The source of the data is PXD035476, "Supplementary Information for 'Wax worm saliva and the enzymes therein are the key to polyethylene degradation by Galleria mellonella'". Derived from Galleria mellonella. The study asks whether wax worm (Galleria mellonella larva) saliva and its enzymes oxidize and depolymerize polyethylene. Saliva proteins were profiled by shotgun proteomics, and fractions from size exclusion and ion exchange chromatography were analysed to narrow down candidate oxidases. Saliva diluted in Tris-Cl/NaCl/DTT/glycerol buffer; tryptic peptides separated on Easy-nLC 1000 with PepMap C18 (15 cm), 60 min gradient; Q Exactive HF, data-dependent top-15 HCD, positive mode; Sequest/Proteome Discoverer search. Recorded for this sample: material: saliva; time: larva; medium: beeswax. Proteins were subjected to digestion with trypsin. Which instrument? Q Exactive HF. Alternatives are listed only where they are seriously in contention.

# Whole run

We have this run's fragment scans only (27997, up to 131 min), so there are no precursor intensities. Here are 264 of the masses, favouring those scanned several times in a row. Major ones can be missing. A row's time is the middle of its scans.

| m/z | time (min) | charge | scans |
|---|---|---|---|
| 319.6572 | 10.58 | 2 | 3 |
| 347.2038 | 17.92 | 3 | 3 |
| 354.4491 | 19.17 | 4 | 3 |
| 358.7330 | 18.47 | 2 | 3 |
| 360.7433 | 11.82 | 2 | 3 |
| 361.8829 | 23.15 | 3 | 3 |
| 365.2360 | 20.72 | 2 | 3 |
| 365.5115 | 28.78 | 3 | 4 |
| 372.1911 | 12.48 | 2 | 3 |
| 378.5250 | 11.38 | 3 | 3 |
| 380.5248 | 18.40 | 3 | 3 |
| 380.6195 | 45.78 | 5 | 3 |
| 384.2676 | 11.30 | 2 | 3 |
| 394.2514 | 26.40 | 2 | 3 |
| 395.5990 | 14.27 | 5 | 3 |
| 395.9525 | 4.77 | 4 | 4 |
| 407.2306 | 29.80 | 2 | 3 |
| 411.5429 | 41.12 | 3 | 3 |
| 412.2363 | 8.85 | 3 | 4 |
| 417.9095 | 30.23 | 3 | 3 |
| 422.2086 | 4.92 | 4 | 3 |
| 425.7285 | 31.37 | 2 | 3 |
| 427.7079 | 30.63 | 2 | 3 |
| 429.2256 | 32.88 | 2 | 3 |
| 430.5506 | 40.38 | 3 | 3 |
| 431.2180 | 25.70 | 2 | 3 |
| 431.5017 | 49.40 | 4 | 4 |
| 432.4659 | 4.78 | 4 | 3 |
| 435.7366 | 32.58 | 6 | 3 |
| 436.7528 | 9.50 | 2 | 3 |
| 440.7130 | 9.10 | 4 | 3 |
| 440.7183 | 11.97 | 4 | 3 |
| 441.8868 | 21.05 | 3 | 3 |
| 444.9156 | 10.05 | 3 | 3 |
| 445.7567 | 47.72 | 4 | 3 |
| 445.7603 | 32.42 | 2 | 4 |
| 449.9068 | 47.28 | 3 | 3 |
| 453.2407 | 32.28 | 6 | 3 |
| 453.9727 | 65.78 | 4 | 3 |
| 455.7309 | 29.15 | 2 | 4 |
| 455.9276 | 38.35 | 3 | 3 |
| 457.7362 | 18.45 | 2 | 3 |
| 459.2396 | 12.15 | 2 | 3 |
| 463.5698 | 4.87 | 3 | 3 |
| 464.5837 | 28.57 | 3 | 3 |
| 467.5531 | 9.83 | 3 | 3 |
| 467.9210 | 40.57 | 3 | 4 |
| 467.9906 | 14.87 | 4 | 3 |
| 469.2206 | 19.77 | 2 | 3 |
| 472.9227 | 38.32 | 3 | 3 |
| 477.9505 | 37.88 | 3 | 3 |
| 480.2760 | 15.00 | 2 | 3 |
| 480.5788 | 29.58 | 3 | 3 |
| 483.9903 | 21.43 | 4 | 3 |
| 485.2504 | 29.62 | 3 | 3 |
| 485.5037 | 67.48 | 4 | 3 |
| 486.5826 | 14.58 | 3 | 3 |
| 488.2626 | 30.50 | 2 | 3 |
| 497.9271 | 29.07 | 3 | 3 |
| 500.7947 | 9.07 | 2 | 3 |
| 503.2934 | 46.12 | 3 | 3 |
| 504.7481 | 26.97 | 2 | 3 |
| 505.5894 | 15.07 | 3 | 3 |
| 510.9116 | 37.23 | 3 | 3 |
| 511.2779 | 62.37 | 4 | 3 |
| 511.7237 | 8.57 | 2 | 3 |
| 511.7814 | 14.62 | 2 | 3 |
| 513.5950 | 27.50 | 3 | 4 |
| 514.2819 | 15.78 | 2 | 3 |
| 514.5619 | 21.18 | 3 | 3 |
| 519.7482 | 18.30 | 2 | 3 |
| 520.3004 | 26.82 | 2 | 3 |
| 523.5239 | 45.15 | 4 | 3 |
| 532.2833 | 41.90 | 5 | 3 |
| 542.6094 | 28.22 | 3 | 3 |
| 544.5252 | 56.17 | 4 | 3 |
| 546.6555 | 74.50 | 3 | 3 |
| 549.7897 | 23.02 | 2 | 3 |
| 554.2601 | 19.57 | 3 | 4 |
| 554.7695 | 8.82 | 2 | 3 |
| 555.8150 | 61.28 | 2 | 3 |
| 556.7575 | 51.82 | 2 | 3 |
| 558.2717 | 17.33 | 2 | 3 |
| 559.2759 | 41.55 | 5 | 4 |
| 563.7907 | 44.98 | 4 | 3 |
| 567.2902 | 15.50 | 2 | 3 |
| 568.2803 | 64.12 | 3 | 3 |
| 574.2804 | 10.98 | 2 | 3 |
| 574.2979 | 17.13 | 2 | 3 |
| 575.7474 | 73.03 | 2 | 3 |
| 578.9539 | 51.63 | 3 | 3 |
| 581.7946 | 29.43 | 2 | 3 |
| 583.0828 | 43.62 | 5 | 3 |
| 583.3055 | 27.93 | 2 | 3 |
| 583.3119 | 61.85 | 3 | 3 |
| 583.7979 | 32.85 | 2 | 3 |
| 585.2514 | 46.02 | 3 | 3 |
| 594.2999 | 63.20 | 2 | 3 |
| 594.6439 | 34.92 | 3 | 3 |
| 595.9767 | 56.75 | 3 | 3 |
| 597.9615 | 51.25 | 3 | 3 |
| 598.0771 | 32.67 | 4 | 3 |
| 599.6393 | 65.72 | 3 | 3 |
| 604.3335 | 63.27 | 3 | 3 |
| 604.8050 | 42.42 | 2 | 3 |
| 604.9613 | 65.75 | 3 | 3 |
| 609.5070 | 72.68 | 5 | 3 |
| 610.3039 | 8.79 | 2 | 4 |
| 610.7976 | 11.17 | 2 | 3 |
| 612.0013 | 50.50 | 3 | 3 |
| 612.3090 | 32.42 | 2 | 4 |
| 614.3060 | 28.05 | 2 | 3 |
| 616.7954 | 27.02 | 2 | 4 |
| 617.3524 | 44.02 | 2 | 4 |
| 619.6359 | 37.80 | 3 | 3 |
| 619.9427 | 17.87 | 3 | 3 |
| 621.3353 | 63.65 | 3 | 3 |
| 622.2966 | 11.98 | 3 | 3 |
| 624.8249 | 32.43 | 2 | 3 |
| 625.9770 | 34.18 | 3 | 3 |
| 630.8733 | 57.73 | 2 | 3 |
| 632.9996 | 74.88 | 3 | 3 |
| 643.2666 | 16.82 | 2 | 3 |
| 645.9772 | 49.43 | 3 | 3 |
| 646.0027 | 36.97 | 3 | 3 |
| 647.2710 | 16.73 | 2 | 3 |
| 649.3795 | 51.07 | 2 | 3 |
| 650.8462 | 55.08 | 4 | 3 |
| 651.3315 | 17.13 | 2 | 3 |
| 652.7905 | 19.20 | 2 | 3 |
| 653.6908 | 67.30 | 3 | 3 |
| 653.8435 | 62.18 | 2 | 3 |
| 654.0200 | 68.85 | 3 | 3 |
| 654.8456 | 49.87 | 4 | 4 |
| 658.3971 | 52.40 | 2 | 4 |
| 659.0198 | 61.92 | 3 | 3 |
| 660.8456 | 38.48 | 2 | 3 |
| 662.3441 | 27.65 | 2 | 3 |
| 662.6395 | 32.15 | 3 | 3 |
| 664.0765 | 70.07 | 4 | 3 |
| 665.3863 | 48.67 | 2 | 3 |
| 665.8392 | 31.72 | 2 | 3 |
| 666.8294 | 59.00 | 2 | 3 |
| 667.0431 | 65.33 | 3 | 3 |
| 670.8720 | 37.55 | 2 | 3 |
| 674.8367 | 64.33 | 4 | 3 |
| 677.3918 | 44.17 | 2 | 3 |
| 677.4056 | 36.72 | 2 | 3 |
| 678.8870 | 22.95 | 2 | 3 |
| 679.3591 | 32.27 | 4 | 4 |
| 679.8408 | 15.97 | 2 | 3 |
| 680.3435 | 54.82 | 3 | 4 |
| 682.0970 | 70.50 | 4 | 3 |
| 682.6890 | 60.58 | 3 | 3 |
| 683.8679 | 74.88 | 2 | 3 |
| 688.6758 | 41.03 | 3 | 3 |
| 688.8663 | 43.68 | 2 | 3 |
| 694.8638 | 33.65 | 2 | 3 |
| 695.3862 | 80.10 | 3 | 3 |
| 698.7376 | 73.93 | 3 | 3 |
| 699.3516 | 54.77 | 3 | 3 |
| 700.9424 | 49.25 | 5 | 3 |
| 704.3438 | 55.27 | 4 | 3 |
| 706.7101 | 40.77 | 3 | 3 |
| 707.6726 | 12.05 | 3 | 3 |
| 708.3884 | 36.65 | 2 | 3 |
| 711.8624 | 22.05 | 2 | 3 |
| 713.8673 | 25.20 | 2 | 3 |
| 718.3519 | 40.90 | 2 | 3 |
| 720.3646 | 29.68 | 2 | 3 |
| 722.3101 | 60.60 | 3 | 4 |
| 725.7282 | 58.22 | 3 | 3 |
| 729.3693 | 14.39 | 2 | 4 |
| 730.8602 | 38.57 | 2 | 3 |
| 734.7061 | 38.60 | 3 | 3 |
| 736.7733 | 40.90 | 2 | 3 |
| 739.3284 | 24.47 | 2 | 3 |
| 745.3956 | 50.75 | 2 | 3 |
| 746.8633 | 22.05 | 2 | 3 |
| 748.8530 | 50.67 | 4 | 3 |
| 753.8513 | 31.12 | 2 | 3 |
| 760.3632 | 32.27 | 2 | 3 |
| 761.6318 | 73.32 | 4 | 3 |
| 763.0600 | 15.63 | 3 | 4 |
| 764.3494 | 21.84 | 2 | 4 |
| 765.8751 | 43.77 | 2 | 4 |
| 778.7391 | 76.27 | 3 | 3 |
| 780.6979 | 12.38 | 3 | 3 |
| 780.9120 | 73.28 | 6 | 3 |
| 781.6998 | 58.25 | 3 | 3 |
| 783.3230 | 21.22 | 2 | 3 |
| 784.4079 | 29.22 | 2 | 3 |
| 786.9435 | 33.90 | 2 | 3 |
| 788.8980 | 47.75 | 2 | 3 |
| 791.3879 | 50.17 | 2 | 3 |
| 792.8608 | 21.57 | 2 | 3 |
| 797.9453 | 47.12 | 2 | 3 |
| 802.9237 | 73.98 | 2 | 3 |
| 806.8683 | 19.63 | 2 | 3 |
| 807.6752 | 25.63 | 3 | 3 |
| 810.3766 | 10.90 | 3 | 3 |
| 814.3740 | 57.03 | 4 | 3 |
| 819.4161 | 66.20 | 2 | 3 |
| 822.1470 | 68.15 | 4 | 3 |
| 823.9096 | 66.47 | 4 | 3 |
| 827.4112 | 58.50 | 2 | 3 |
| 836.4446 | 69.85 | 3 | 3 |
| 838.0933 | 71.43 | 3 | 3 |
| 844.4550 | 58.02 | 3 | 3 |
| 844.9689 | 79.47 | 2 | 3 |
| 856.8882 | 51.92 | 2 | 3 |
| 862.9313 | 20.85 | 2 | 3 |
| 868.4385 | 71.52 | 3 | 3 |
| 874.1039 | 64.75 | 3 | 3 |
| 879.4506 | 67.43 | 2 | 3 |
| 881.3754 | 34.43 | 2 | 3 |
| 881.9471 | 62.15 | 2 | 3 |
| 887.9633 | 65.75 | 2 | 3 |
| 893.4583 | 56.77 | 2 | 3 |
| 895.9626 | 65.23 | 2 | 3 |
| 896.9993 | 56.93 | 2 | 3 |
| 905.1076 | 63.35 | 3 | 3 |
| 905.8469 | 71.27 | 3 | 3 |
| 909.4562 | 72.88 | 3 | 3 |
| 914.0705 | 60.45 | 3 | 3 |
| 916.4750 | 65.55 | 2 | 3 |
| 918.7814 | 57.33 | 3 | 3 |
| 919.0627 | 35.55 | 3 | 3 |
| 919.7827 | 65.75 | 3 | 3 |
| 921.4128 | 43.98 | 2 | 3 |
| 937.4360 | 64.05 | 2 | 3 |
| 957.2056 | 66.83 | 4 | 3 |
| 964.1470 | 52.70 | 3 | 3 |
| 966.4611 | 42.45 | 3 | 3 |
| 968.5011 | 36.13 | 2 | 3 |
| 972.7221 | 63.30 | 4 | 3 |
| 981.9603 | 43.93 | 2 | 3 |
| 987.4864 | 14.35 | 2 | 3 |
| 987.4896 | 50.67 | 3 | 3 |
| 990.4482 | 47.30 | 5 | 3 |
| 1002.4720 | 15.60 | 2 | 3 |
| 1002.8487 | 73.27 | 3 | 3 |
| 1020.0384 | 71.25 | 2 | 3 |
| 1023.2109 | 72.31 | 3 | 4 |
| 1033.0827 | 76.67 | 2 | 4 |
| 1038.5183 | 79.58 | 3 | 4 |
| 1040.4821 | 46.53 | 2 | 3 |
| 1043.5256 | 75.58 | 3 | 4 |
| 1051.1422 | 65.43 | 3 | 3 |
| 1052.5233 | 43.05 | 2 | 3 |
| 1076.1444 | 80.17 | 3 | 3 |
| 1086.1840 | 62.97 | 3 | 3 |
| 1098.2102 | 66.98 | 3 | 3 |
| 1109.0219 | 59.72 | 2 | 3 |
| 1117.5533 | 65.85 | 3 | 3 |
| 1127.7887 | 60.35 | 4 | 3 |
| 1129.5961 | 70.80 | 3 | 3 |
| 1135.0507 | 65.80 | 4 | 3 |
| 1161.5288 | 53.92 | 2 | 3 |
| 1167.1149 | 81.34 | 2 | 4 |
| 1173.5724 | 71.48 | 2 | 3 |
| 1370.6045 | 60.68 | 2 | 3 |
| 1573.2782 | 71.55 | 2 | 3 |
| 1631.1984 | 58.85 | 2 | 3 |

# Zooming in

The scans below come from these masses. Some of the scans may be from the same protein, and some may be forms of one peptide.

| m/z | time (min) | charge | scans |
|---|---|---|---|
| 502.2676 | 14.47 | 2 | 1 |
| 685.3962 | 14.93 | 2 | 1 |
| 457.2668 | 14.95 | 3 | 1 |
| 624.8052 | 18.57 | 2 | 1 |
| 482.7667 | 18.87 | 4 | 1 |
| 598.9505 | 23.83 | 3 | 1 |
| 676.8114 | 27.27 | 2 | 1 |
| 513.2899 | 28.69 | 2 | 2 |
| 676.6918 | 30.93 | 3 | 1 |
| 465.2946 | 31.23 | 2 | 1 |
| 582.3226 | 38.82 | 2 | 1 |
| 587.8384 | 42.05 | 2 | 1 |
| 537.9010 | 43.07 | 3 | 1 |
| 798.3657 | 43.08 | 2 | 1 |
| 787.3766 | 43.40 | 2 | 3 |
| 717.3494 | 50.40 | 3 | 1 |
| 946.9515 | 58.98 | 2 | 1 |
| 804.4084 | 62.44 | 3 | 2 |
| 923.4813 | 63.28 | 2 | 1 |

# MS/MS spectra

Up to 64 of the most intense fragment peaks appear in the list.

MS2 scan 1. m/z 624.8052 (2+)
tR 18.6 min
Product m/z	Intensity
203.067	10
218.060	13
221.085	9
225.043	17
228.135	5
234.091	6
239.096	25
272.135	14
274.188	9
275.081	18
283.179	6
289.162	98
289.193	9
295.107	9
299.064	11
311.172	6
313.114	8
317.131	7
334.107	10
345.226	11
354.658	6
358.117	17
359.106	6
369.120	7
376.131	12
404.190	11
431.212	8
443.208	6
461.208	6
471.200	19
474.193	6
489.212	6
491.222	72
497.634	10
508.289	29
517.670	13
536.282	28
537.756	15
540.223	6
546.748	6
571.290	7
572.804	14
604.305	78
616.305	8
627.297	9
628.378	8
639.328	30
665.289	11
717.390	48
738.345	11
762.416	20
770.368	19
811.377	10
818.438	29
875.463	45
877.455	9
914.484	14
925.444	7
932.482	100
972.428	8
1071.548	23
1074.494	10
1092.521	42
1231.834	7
Proposed sequence: GVC(cam)GGTLISDNR
Estimated confidence: confident
Could also be: none in contention
Protein: Brachyurin-like (LOC113513016, A0A6J3C3E1)
Marked peaks:
203.067: int SD
218.060: int C(cam)G
272.135: y(2)-17
275.081: int C(cam)GG
289.162: y(2)
317.131: b(3)
376.131: int C(cam)GGT
404.190: y(3)
474.193: y(4)-17
491.222: y(4)
537.756: y(10)-18^2
604.305: y(5)
627.297: b(7)-18
717.390: y(6)
818.438: y(7)
875.463: y(8)
932.482: y(9)
1074.494: b(11)
1092.521: y(10)

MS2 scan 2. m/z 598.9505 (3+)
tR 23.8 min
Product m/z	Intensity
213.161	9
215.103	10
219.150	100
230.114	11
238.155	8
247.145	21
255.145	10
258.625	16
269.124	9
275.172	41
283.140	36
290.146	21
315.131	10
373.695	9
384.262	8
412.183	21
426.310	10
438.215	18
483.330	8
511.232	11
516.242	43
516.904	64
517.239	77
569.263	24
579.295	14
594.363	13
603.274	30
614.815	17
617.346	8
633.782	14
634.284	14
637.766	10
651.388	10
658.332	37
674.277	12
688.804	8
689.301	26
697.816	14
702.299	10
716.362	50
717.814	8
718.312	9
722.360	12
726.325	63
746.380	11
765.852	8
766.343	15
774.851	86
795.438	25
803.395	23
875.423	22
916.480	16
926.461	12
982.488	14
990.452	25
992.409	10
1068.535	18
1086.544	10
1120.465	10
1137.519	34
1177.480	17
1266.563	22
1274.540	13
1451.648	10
Proposed sequence: FVPGQEFDEERADGAK
Estimated confidence: confident
Could also be: none in contention
Protein: Fatty acid-binding protein, muscle (FABP1, A0A3G1T1H0)
Marked peaks:
219.150: a(2)
247.145: b(2)
275.172: y(3)
283.140: int PGQ
315.131: int GQE
373.695: y(7)^2
412.183: int PGQE
438.215: y(8)^2
516.904: y(14)^3
517.239: y(14)^3 iso1
569.263: y(10)^2
633.782: y(11)^2
634.284: y(11)^2 iso1
674.277: int PGQEFD
688.804: y(12)-18^2
689.301: y(12)-17^2
697.816: y(12)^2
717.814: y(13)-17^2
718.312: y(13)-17^2 iso1
726.325: y(13)^2
746.380: y(7)
765.852: y(14)-18^2
766.343: y(14)-17^2
774.851: y(14)^2
875.423: y(8)
990.452: y(9)
1137.519: y(10)
1266.563: y(11)
1451.648: y(13)

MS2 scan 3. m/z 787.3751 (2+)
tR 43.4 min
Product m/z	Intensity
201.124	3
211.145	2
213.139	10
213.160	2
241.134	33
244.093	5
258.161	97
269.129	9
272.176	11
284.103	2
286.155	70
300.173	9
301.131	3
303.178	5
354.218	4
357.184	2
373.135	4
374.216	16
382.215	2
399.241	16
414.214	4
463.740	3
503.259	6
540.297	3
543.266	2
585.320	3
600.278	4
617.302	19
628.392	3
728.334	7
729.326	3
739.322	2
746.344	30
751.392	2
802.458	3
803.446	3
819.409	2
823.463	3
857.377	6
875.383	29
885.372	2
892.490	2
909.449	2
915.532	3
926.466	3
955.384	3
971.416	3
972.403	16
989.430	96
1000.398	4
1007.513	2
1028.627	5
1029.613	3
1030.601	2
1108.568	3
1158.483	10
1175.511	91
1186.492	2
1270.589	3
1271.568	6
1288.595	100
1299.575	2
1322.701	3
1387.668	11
Proposed sequence: WVLWNEENEAQR
Estimated confidence: confident
Could also be: none in contention
Protein: MD-2-related lipid-recognition protein-like (LOC113512908, A0A6J1WFM3)
Marked peaks:
213.160: int VL
244.093: int NE
258.161: a(2)
272.176: int LW-28
286.155: b(2)
300.173: int LW
301.131: int WN
303.178: y(2)
373.135: int NEE
374.216: y(3)
399.241: b(3)
414.214: int LWN
503.259: y(4)
585.320: b(4)
600.278: y(5)-17
617.302: y(5)
728.334: y(6)-18
746.344: y(6)
857.377: y(7)-18
875.383: y(7)
971.416: y(8)-18
972.403: y(8)-17
989.430: y(8)
1158.483: y(9)-17
1175.511: y(9)
1270.589: y(10)-18
1271.568: b(10)
1288.595: y(10)
1387.668: y(11)

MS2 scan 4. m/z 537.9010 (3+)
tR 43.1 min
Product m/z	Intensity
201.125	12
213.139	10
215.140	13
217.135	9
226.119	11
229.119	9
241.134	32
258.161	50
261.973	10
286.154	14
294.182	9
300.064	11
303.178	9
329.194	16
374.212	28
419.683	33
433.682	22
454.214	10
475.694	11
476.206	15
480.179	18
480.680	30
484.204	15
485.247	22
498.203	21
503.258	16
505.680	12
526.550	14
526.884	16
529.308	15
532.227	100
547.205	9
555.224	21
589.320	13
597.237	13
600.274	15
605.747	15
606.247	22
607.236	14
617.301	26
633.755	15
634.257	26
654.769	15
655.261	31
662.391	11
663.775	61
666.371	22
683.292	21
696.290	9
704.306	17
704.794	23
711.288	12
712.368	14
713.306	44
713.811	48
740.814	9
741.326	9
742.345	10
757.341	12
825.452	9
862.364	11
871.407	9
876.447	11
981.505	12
Compared with scan 3, the neutral mass is about 37.95 Da heavier. The peaks in common include that scan's b(2), y(2), y(3), y(4) and y(5).
Proposed sequence: WVLWNEENEAQR with a calcium ion in place of two protons (+37.947 Da); the site is not settled
Estimated confidence: fairly confident
Could also be: none in contention
Protein: MD-2-related lipid-recognition protein-like (LOC113512908, A0A6J1WFM3)
Marked peaks:
258.161: a(2)
286.154: b(2)
303.178: y(2)
374.212: y(3)
485.247: y(4)-18
503.258: y(4)
505.680: y(8)-17^2
532.227: precursor-17^3
600.274: y(5)-17
607.236: y(9)^2
617.301: y(5)
654.769: y(10)-18^2
655.261: y(10)-17^2
663.775: y(10)^2
704.306: y(11)-18^2
704.794: y(11)-17^2
713.306: y(11)^2
713.811: y(11)^2 iso1

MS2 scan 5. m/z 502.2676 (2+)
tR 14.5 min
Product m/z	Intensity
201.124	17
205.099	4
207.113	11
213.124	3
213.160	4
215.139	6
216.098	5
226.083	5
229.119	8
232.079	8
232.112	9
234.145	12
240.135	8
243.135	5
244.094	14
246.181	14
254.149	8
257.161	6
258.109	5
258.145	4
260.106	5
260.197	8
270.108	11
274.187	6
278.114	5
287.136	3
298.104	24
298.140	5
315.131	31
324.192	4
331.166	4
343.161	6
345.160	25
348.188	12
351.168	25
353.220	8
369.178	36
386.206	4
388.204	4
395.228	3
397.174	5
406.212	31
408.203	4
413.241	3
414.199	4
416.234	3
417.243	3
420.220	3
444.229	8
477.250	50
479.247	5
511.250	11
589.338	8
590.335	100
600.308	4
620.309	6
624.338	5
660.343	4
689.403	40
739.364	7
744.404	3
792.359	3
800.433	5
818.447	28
Proposed sequence: ANEVLAC(cam)VK
Estimated confidence: confident
Could also be: none in contention
Protein: Inducible metalloproteinase inhibitor protein (LOC113511802, A0ABM3MPY4)
Marked peaks:
201.124: int EV-28
213.160: int VL
216.098: int NE-28
226.083: int NE-18
229.119: int EV
232.112: int C(cam)V-28
244.094: int NE
246.181: y(2)
260.106: int C(cam)V
287.136: a(3)
298.104: b(3)-17
315.131: b(3)
343.161: int NEV
345.160: int LAC(cam)
386.206: a(4)
388.204: y(3)-18
397.174: b(4)-17
406.212: y(3)
413.241: int EVLA
414.199: b(4)
444.229: int VLAC(cam)
477.250: y(4)
590.335: y(5)
689.403: y(6)
800.433: y(7)-18
818.447: y(7)

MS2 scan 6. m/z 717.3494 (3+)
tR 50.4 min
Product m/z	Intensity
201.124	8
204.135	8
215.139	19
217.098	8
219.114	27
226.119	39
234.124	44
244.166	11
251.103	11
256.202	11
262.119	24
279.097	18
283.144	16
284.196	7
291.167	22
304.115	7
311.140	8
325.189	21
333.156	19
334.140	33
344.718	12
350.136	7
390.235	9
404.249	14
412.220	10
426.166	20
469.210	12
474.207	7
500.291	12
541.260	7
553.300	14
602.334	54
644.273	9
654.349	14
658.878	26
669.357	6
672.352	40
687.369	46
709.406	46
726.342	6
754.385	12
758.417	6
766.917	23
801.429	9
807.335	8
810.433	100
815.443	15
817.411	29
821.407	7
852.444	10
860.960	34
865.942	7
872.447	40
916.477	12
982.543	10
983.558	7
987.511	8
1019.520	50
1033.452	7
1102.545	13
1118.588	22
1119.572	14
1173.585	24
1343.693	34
Proposed sequence: FADYFYPQVFGGAPADKEK
Estimated confidence: confident
Could also be: none in contention
Protein: Glutathione S-transferase 1-1 (LOC113514916, Q964D6)
Marked peaks:
219.114: b(2)
226.119: int GAP
262.119: int FGG
325.189: int PQV
333.156: int FGGA
334.140: b(3)
350.136: int ADY
404.249: y(3)
412.220: int PADK
426.166: int DYF
474.207: int YFY
541.260: int PADKE
644.273: b(5)
669.357: y(6)-18
672.352: y(13)^2
687.369: y(6)
807.335: b(6)
872.447: y(9)
1019.520: y(10)
1118.588: y(11)
1343.693: y(13)

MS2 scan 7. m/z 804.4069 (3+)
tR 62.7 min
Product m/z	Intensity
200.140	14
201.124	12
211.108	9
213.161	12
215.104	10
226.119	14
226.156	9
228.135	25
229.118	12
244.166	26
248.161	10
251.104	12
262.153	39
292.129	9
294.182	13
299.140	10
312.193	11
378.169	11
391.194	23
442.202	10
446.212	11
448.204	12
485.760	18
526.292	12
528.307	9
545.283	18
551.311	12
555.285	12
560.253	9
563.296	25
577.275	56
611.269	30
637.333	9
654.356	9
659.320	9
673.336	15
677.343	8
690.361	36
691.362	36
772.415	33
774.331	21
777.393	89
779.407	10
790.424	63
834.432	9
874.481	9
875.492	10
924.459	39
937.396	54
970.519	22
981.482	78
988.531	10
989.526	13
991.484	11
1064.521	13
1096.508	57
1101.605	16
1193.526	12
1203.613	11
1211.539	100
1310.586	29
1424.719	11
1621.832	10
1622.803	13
Proposed sequence: INPQHTVPTLVDDGFSLWESR
Estimated confidence: confident
Could also be: none in contention
Protein: Glutathione S-transferase 1-1 (LOC113514916, Q964D6)
Marked peaks:
200.140: a(2)
201.124: int TV
211.108: b(2)-17
213.161: int LV
215.104: int VD
226.119: int PQ
228.135: b(2)
262.153: y(2)
292.129: int GFS
294.182: int PTL-18
312.193: int PTL
391.194: y(3)
485.760: b(9)-18^2
526.292: int PTLVD
551.311: b(10)^2
560.253: y(4)-17
563.296: int PQHTV
577.275: y(4)
673.336: b(6)-18
690.361: y(5)
691.362: b(6)
772.415: b(7)-18
777.393: y(6)
790.424: b(7)
924.459: y(7)
970.519: b(9)-18
981.482: y(8)
988.531: b(9)
1096.508: y(9)
1101.605: b(10)
1193.526: y(10)-18
1211.539: y(10)

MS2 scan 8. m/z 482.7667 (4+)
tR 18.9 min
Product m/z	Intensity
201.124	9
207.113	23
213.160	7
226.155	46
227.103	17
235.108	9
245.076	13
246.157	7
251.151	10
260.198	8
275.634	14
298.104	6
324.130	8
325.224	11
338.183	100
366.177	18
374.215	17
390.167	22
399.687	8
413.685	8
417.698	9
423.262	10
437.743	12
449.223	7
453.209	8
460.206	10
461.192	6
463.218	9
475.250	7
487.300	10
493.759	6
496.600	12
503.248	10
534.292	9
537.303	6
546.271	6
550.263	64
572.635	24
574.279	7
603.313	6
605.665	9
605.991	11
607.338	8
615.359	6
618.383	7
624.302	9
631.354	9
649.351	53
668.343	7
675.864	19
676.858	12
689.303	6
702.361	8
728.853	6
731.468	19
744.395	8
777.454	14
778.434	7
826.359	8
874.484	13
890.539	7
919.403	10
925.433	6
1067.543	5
Proposed sequence: LVDLHHGEHLKPEYLK
Estimated confidence: confident
Could also be: none in contention
Protein: Glutathione S-transferase 1-1 (LOC113514916, Q964D6)
Marked peaks:
213.160: b(2)
260.198: y(2)
324.130: int HGE
366.177: int DLH
390.167: int PEY
423.262: y(3)
461.192: int HHGE
496.600: y(12)^3
503.248: int PEYL
534.292: y(13)^3
572.635: y(14)^3
605.665: y(15)^3
607.338: y(10)^2
649.351: y(5)
675.864: y(11)^2
744.395: y(12)^2
777.454: y(6)
890.539: y(7)

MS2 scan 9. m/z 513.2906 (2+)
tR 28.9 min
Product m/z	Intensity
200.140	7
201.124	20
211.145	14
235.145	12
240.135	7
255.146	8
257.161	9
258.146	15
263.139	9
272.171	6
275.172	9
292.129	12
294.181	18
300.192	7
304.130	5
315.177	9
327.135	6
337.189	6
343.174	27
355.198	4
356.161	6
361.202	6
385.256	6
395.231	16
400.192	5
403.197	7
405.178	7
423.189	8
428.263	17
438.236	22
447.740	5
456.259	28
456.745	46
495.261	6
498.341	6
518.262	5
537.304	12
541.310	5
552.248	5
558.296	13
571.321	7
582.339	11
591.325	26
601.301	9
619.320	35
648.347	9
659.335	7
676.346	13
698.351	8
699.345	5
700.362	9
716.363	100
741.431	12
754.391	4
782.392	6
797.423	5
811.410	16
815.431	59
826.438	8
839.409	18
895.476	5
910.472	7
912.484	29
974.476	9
Proposed sequence: IPVGTYTFK
Estimated confidence: confident
Could also be: none in contention
Protein: MD-2-related lipid-recognition protein-like (LOC113512908, A0A6J1WFM3)
Marked peaks:
211.145: b(2)
240.135: int VGT-18
258.146: int VGT
294.181: y(2)
355.198: int PVGT
395.231: y(3)
423.189: int GTYT
447.740: y(8)-18^2
456.745: y(8)^2
518.262: int PVGTY
558.296: y(4)
659.335: y(5)
698.351: y(6)-18
716.363: y(6)
797.423: y(7)-18
815.431: y(7)
912.484: y(8)

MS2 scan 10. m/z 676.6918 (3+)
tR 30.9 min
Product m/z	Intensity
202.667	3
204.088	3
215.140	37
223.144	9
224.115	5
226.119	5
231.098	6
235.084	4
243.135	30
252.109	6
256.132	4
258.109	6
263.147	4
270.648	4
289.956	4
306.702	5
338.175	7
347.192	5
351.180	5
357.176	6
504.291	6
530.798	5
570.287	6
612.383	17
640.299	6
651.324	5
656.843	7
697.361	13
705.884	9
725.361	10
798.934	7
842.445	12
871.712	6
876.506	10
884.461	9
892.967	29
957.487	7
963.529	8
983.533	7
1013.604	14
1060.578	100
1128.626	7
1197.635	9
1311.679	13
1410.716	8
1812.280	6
Proposed sequence: IETSSVVNHPSYTPQLVR isolated at M+1
Estimated confidence: confident
Could also be: none in contention
Protein: Brachyurin-like (LOC113513016, A0A6J3C3E1)
Marked peaks:
215.140: a(2)
224.115: int NH-28
226.119: int PQ
231.098: int ET
243.135: b(2)
252.109: int NH
351.180: int VNH
530.798: y(9)^2
612.383: y(5)
697.361: y(12)-17^2
705.884: y(12)^2
798.934: y(14)^2
842.445: y(15)^2
876.506: y(7)
884.461: y(16)-17^2
892.967: y(16)^2
957.487: y(17)^2
963.529: y(8)
1060.578: y(9)
1197.635: y(10)
1311.679: y(11)

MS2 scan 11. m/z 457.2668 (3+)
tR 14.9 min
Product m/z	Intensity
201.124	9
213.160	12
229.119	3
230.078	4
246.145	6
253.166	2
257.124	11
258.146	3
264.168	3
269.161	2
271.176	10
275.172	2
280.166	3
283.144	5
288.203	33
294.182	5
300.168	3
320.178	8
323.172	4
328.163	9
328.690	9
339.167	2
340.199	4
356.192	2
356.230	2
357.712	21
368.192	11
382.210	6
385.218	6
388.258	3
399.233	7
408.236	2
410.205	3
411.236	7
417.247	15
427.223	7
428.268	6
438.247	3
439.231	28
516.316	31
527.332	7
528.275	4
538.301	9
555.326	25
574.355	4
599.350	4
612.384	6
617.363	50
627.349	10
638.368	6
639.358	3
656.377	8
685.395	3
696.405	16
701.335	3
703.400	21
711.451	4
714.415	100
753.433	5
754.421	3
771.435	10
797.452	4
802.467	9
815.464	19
Proposed sequence: KAANAVTPTVELR
Estimated confidence: confident
Could also be: none in contention
Protein: Fatty acid-binding protein, muscle (FABP1, A0A3G1T1H0)
Marked peaks:
201.124: int VT
229.119: int VE
253.166: b(3)-18
257.124: int AAN
269.161: b(6)-18^2
271.176: b(3)
288.203: y(2)
320.178: b(7)-17^2
328.163: int AANA
328.690: b(7)^2
356.192: int ANAV
357.712: y(6)^2
368.192: b(4)-17
385.218: b(4)
399.233: y(3)-18
408.236: y(7)^2
417.247: y(3)
427.223: int PTVE
438.247: b(5)-18
439.231: b(5)-17
516.316: y(4)
527.332: a(6)
538.301: b(6)-17
555.326: b(6)
599.350: y(5)-18
617.363: y(5)
638.368: b(7)-18
656.377: b(7)
685.395: precursor^2
696.405: y(6)-18
714.415: y(6)
753.433: b(8)
797.452: y(7)-18
815.464: y(7)

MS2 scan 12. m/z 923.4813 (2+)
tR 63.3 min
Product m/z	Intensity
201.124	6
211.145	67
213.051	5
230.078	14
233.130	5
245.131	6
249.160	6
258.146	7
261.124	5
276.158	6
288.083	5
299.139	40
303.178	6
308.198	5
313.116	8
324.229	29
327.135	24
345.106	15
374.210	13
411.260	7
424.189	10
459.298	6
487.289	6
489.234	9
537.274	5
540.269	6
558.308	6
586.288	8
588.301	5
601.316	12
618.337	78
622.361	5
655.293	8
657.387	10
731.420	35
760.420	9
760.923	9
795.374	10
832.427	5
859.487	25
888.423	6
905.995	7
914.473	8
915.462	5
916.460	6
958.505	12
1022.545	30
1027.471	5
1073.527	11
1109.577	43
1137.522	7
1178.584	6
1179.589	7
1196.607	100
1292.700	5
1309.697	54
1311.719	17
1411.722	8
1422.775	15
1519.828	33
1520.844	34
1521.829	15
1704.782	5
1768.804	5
Proposed sequence: unknown

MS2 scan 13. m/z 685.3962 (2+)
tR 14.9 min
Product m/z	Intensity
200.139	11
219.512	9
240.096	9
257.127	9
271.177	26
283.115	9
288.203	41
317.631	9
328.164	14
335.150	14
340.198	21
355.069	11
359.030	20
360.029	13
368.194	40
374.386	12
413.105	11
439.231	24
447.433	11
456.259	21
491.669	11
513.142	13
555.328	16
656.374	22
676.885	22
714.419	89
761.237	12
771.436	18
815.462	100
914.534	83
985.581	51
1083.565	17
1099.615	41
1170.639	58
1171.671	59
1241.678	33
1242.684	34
The same neutral mass as scan 11, in a different charge state and at about the same time. Shared peaks include that scan's b(3), b(6), b(7), y(2), y(6) and y(7).
Proposed sequence: KAANAVTPTVELR
Estimated confidence: confident
Could also be: none in contention
Protein: Fatty acid-binding protein, muscle (FABP1, A0A3G1T1H0)
Marked peaks:
200.139: b(2)
257.127: int AAN
271.177: b(3)
288.203: y(2)
328.164: int AANA
368.194: b(4)-17
439.231: b(5)-17
456.259: b(5)
555.328: b(6)
656.374: b(7)
676.885: precursor-17^2
714.419: y(6)
815.462: y(7)
914.534: y(8)
985.581: y(9)
1099.615: y(10)
1170.639: y(11)
1241.678: y(12)
1242.684: y(12) iso1

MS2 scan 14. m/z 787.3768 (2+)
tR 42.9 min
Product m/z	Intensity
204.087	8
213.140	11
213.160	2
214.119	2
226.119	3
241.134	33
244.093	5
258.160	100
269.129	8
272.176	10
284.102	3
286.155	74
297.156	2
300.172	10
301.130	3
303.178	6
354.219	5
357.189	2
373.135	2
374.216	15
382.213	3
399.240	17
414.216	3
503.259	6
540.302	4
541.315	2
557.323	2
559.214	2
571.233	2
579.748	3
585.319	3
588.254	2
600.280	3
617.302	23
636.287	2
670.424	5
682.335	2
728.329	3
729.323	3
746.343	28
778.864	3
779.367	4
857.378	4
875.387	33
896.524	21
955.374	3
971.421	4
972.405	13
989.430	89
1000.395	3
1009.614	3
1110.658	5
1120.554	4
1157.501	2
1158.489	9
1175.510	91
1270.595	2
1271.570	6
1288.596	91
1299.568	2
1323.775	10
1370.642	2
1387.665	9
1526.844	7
The same precursor as scan 3. The peaks in common include scan 3's y(4), y(5), y(6), y(7), y(8), y(9), y(10) and y(11).
Proposed sequence: WVLWNEENEAQR
Estimated confidence: confident
Could also be: none in contention
Protein: MD-2-related lipid-recognition protein-like (LOC113512908, A0A6J1WFM3)
Marked peaks:
213.160: int VL
244.093: int NE
258.160: a(2)
272.176: int LW-28
286.155: b(2)
300.172: int LW
301.130: int WN
303.178: y(2)
357.189: y(3)-17
373.135: int NEE
374.216: y(3)
399.240: b(3)
414.216: int LWN
503.259: y(4)
557.323: a(4)
559.214: int WNEE
579.748: y(9)-17^2
585.319: b(4)
588.254: y(9)^2
600.280: y(5)-17
617.302: y(5)
636.287: y(10)-17^2
682.335: b(5)-17
728.329: y(6)-18
729.323: y(6)-17
746.343: y(6)
778.864: precursor-17^2
779.367: precursor-17^2 iso1
857.378: y(7)-18
875.387: y(7)
971.421: y(8)-18
972.405: y(8)-17
989.430: y(8)
1157.501: y(9)-18
1158.489: y(9)-17
1175.510: y(9)
1270.595: y(10)-18
1271.570: b(10)
1288.596: y(10)
1370.642: y(11)-17
1387.665: y(11)

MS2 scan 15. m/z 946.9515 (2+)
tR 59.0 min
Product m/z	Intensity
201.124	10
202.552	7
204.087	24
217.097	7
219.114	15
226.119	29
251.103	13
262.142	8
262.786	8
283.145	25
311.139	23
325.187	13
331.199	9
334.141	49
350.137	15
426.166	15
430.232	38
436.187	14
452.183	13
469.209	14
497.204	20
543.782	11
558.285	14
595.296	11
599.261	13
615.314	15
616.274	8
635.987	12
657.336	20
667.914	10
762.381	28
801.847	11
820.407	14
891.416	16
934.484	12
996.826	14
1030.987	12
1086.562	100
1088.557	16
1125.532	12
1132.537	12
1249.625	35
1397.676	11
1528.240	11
Compared with scan 6, the neutral mass is about 257.14 Da lighter. The peaks in common include that scan's b(2) and b(3). Shifted by that mass, divided by the ion's charge: that scan's y(6) to 430.232 (y(4) here), y(9) to 615.314 (y(7) here), y(10) to 762.381 (y(8) here), y(13) to 1086.562 (y(11) here), y(13)^2 to 543.782 (y(11)^2 here).
Proposed sequence: FADYFYPQVFGGAPADK
Estimated confidence: confident
Could also be: none in contention
Protein: Glutathione S-transferase 1-1 (LOC113514916, Q964D6)
Marked peaks:
219.114: b(2)
226.119: int PQ
262.142: y(2)
283.145: int YF-28
311.139: int YF
325.187: int PQV
334.141: b(3)
350.137: int ADY
426.166: int DYF
430.232: y(4)
469.209: a(4)
497.204: b(4)
543.782: y(11)^2
558.285: y(6)
615.314: y(7)
762.381: y(8)
1086.562: y(11)
1249.625: y(12)

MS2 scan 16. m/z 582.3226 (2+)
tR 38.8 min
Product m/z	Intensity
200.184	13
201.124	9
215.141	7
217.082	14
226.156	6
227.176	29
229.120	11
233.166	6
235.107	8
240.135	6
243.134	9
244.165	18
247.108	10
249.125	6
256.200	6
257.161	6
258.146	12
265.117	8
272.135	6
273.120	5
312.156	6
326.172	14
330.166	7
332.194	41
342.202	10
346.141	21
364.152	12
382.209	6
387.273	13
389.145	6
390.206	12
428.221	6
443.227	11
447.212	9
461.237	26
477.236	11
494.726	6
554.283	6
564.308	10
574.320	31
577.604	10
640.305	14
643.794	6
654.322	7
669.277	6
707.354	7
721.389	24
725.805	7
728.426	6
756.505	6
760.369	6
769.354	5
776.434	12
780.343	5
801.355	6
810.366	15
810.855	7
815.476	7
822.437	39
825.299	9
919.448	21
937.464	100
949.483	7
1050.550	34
Proposed sequence: LLDTFLEGQK
Estimated confidence: confident
Could also be: none in contention
Protein: Glutathione S-transferase 1-1 (LOC113514916, Q964D6)
Marked peaks:
201.124: int LD-28
215.141: int LE-28
217.082: int DT
227.176: b(2)
229.120: int LD
243.134: int LE
249.125: int TF
257.161: y(2)-18
258.146: y(2)-17
312.156: int LDT-18
330.166: int LDT
332.194: y(3)
342.202: b(3)
346.141: int DTF-18
364.152: int DTF
390.206: int FLE
443.227: y(4)-18
461.237: y(4)
477.236: int LDTF
574.320: y(5)
721.389: y(6)
822.437: y(7)
919.448: y(8)-18
937.464: y(8)
1050.550: y(9)

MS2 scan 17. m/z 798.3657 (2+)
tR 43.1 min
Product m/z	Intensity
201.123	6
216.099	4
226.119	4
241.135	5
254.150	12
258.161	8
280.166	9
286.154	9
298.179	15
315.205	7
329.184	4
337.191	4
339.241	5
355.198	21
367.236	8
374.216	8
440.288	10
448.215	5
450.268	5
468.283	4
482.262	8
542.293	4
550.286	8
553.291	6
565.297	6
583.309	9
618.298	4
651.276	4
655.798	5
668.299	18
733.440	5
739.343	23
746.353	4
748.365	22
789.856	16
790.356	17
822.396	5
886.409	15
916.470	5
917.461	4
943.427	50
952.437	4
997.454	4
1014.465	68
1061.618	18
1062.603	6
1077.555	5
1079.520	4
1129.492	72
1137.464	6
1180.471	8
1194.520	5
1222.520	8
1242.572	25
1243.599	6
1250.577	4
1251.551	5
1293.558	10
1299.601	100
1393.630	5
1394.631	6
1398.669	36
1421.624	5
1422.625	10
Proposed sequence: none found

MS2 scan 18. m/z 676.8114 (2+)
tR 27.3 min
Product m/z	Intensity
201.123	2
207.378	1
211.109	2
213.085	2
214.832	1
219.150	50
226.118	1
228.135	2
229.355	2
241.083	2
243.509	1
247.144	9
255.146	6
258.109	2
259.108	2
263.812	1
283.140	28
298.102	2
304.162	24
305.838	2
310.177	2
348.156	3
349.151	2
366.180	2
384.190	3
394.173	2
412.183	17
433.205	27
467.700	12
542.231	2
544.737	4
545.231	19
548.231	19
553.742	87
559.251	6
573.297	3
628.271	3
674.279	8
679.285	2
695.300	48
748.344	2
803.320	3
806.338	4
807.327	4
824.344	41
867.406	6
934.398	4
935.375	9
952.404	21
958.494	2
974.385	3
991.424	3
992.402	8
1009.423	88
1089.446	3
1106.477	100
Compared with scan 2, the neutral mass is about 442.22 Da lighter. The peaks in common include that scan's b(2). Moved by the same mass, divided by the ion's charge: that scan's y(7) to 304.162 (y(2) here), y(8) to 433.205 (y(3) here), y(9) to 548.231 (y(4) here), y(10) to 695.300 (y(5) here), y(10)^2 to 348.156 (y(5)^2 here).
Proposed sequence: FVPGQEFDEER
Estimated confidence: confident
Could also be: none in contention
Protein: Fatty acid-binding protein, muscle (FABP1, A0A3G1T1H0)
Marked peaks:
219.150: a(2)
247.144: b(2)
258.109: int QE
283.140: int PGQ
304.162: y(2)
348.156: y(5)^2
412.183: int PGQE
433.205: y(3)
467.700: y(7)-18^2
544.737: y(9)-18^2
545.231: y(9)-17^2
548.231: y(4)
553.742: y(9)^2
559.251: int PGQEF
674.279: int PGQEFD
695.300: y(5)
806.338: y(6)-18
824.344: y(6)
934.398: y(7)-18
935.375: y(7)-17
952.404: y(7)
992.402: y(8)-17
1009.423: y(8)
1089.446: y(9)-17
1106.477: y(9)

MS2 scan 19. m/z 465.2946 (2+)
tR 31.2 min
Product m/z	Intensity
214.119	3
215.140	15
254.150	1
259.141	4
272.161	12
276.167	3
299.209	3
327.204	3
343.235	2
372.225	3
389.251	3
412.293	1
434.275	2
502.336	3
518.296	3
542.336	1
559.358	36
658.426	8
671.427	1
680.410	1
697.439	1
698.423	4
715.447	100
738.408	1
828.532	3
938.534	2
Proposed sequence: TLGVGLITR
Estimated confidence: confident
Could also be: none in contention
Protein: Fatty acid-binding protein, muscle (FABP1, A0A3G1T1H0)
Marked peaks:
214.119: int GVG
215.140: b(2)
254.150: b(3)-18
259.141: y(2)-17
272.161: b(3)
276.167: y(2)
327.204: int LGVG
372.225: y(3)-17
389.251: y(3)
502.336: y(4)
542.336: y(5)-17
559.358: y(5)
658.426: y(6)
697.439: y(7)-18
698.423: y(7)-17
715.447: y(7)
828.532: y(8)

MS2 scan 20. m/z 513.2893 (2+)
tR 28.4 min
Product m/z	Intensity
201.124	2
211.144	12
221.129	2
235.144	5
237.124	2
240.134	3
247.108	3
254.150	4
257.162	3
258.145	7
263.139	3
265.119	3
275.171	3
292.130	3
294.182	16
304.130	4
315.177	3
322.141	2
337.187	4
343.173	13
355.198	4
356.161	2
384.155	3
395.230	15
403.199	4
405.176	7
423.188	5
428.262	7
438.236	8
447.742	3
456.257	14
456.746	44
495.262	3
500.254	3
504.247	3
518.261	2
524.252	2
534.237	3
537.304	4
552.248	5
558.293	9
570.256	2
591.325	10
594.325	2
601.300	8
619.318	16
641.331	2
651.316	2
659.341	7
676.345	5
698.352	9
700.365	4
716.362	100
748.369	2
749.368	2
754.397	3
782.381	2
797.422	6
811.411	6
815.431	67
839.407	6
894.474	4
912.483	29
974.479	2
The same precursor as scan 9. The peaks in common include scan 9's y(2), y(3), y(4), y(5), y(6), y(7), y(8) and y(8)^2.
Proposed sequence: IPVGTYTFK
Estimated confidence: confident
Could also be: none in contention
Protein: MD-2-related lipid-recognition protein-like (LOC113512908, A0A6J1WFM3)
Marked peaks:
211.144: b(2)
237.124: int TY-28
240.134: int VGT-18
247.108: int TY-18
254.150: int PVG
258.145: int VGT
265.119: int TY
294.182: y(2)
304.130: int GTY-18
322.141: int GTY
355.198: int PVGT
395.230: y(3)
423.188: int GTYT
447.742: y(8)-18^2
456.746: y(8)^2
518.261: int PVGTY
558.293: y(4)
641.331: y(5)-18
659.341: y(5)
698.352: y(6)-18
716.362: y(6)
797.422: y(7)-18
815.431: y(7)
894.474: y(8)-18
912.483: y(8)

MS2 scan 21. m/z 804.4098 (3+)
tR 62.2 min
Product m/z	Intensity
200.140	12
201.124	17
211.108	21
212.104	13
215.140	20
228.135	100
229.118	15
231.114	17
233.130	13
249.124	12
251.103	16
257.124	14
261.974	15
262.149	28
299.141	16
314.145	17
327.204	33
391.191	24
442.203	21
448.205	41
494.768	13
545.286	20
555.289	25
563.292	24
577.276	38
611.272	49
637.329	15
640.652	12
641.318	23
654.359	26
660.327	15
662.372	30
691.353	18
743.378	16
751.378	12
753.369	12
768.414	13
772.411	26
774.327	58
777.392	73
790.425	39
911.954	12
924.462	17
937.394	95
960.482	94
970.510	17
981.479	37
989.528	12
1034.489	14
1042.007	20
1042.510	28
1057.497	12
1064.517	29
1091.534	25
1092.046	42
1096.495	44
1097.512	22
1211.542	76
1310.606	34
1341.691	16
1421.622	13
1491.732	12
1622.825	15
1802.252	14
Same precursor as scan 7. Shared peaks include that scan's y(2), y(3), y(4), y(6), y(7), y(8), y(9) and y(10).
Proposed sequence: INPQHTVPTLVDDGFSLWESR
Estimated confidence: tentative
Could also be: INPQHTVPTIVDGDFSLWESR - tentative
Protein: Glutathione S-transferase 1-1 (LOC113514916, Q964D6), if the peptide is right
Marked peaks for the first candidate:
200.140: a(2)
211.108: b(2)-17
228.135: b(2)
262.149: y(2)
391.191: y(3)
494.768: b(9)^2
563.292: int PQHTV
577.276: y(4)
641.318: int PTLVDD
691.353: b(6)
772.411: b(7)-18
777.392: y(6)
790.425: b(7)
924.462: y(7)
970.510: b(9)-18
981.479: y(8)
1096.495: y(9)
1211.542: y(10)
1310.606: y(11)

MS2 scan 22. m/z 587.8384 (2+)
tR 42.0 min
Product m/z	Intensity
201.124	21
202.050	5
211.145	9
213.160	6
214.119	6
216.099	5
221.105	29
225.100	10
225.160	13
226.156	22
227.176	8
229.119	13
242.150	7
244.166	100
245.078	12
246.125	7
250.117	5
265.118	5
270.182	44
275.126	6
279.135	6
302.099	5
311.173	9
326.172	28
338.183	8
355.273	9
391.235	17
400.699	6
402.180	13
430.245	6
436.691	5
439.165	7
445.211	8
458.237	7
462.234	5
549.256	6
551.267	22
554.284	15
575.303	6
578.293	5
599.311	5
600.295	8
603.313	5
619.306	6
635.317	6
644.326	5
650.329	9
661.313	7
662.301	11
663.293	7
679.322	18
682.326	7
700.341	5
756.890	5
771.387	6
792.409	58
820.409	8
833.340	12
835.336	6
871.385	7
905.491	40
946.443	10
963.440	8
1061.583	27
Proposed sequence: IGVILQC(cam)FPK
Estimated confidence: confident
Could also be: none in contention
Protein: Inducible metalloproteinase inhibitor protein (LOC113511802, A0ABM3MPY4)
Marked peaks:
213.160: int VI
226.156: y(2)-18
227.176: int IL
242.150: int LQ
244.166: y(2)
270.182: b(3)
391.235: y(3)
402.180: int LQC(cam)
551.267: y(4)
662.301: y(5)-17
679.322: y(5)
792.409: y(6)
905.491: y(7)
1061.583: y(9)

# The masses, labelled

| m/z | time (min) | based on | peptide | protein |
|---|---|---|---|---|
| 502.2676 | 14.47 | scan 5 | ANEVLAC(cam)VK | Inducible metalloproteinase inhibitor protein (A0ABM3MPY4) |
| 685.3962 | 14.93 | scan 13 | KAANAVTPTVELR | FABP1 |
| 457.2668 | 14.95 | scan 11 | KAANAVTPTVELR | FABP1 |
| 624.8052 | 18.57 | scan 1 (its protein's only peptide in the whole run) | GVC(cam)GGTLISDNR | Brachyurin-like (A0A6J3C3E1) (rests on one peptide) |
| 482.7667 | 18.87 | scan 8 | LVDLHHGEHLKPEYLK | Glutathione S-transferase 1-1 (Q964D6) |
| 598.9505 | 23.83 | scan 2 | FVPGQEFDEERADGAK | FABP1 |
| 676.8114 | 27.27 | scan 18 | FVPGQEFDEER | FABP1 |
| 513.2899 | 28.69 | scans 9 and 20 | IPVGTYTFK | MD-2-related lipid-recognition protein-like (A0A6J1WFM3) |
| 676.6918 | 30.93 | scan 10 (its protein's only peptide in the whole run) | IETSSVVNHPSYTPQLVR isolated at M+1 | Brachyurin-like (A0A6J3C3E1) (rests on one peptide) |
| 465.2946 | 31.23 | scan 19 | TLGVGLITR | FABP1 |
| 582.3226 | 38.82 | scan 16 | LLDTFLEGQK | Glutathione S-transferase 1-1 (Q964D6) |
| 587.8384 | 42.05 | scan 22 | IGVILQC(cam)FPK | Inducible metalloproteinase inhibitor protein (A0ABM3MPY4) |
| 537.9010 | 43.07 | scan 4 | WVLWNEENEAQR with a calcium ion in place of two protons (+37.947 Da) (unlocalised) | MD-2-related lipid-recognition protein-like (A0A6J1WFM3) |
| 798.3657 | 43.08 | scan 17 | not assigned | - |
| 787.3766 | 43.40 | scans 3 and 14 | WVLWNEENEAQR | MD-2-related lipid-recognition protein-like (A0A6J1WFM3) |
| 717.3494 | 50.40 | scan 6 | FADYFYPQVFGGAPADKEK | Glutathione S-transferase 1-1 (Q964D6) |
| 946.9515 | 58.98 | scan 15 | FADYFYPQVFGGAPADK | Glutathione S-transferase 1-1 (Q964D6) |
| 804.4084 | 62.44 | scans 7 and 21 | INPQHTVPTLVDDGFSLWESR | Glutathione S-transferase 1-1 (Q964D6) |
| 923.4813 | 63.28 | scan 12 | not assigned | - |

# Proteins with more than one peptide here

- Scans 1 and 10: 2 peptides of Brachyurin-like (LOC113513016, A0A6J3C3E1). These scans cover residues 87-98 and 132-149 of its 296 residues.
- Scans 2, 11, 13, 18 and 19: 4 peptides of Fatty acid-binding protein, muscle (FABP1, A0A3G1T1H0). These scans cover residues 22-43 and 64-79 of its 132 residues.
- Scans 3, 4, 9, 14 and 20: 2 peptides of MD-2-related lipid-recognition protein-like (LOC113512908, A0A6J1WFM3). These scans cover residues 120-140 of its 151 residues.
- Scans 5 and 22: 2 peptides of Inducible metalloproteinase inhibitor protein (LOC113511802, A0ABM3MPY4). These scans cover residues 497-506 and 628-636 of its 828 residues.
- Scans 6, 7, 8, 15 and 16: 5 peptides of Glutathione S-transferase 1-1 (LOC113514916, Q964D6). These scans cover residues 32-68, 110-128 and 138-147 of its 216 residues. Scan 21 may belong here too.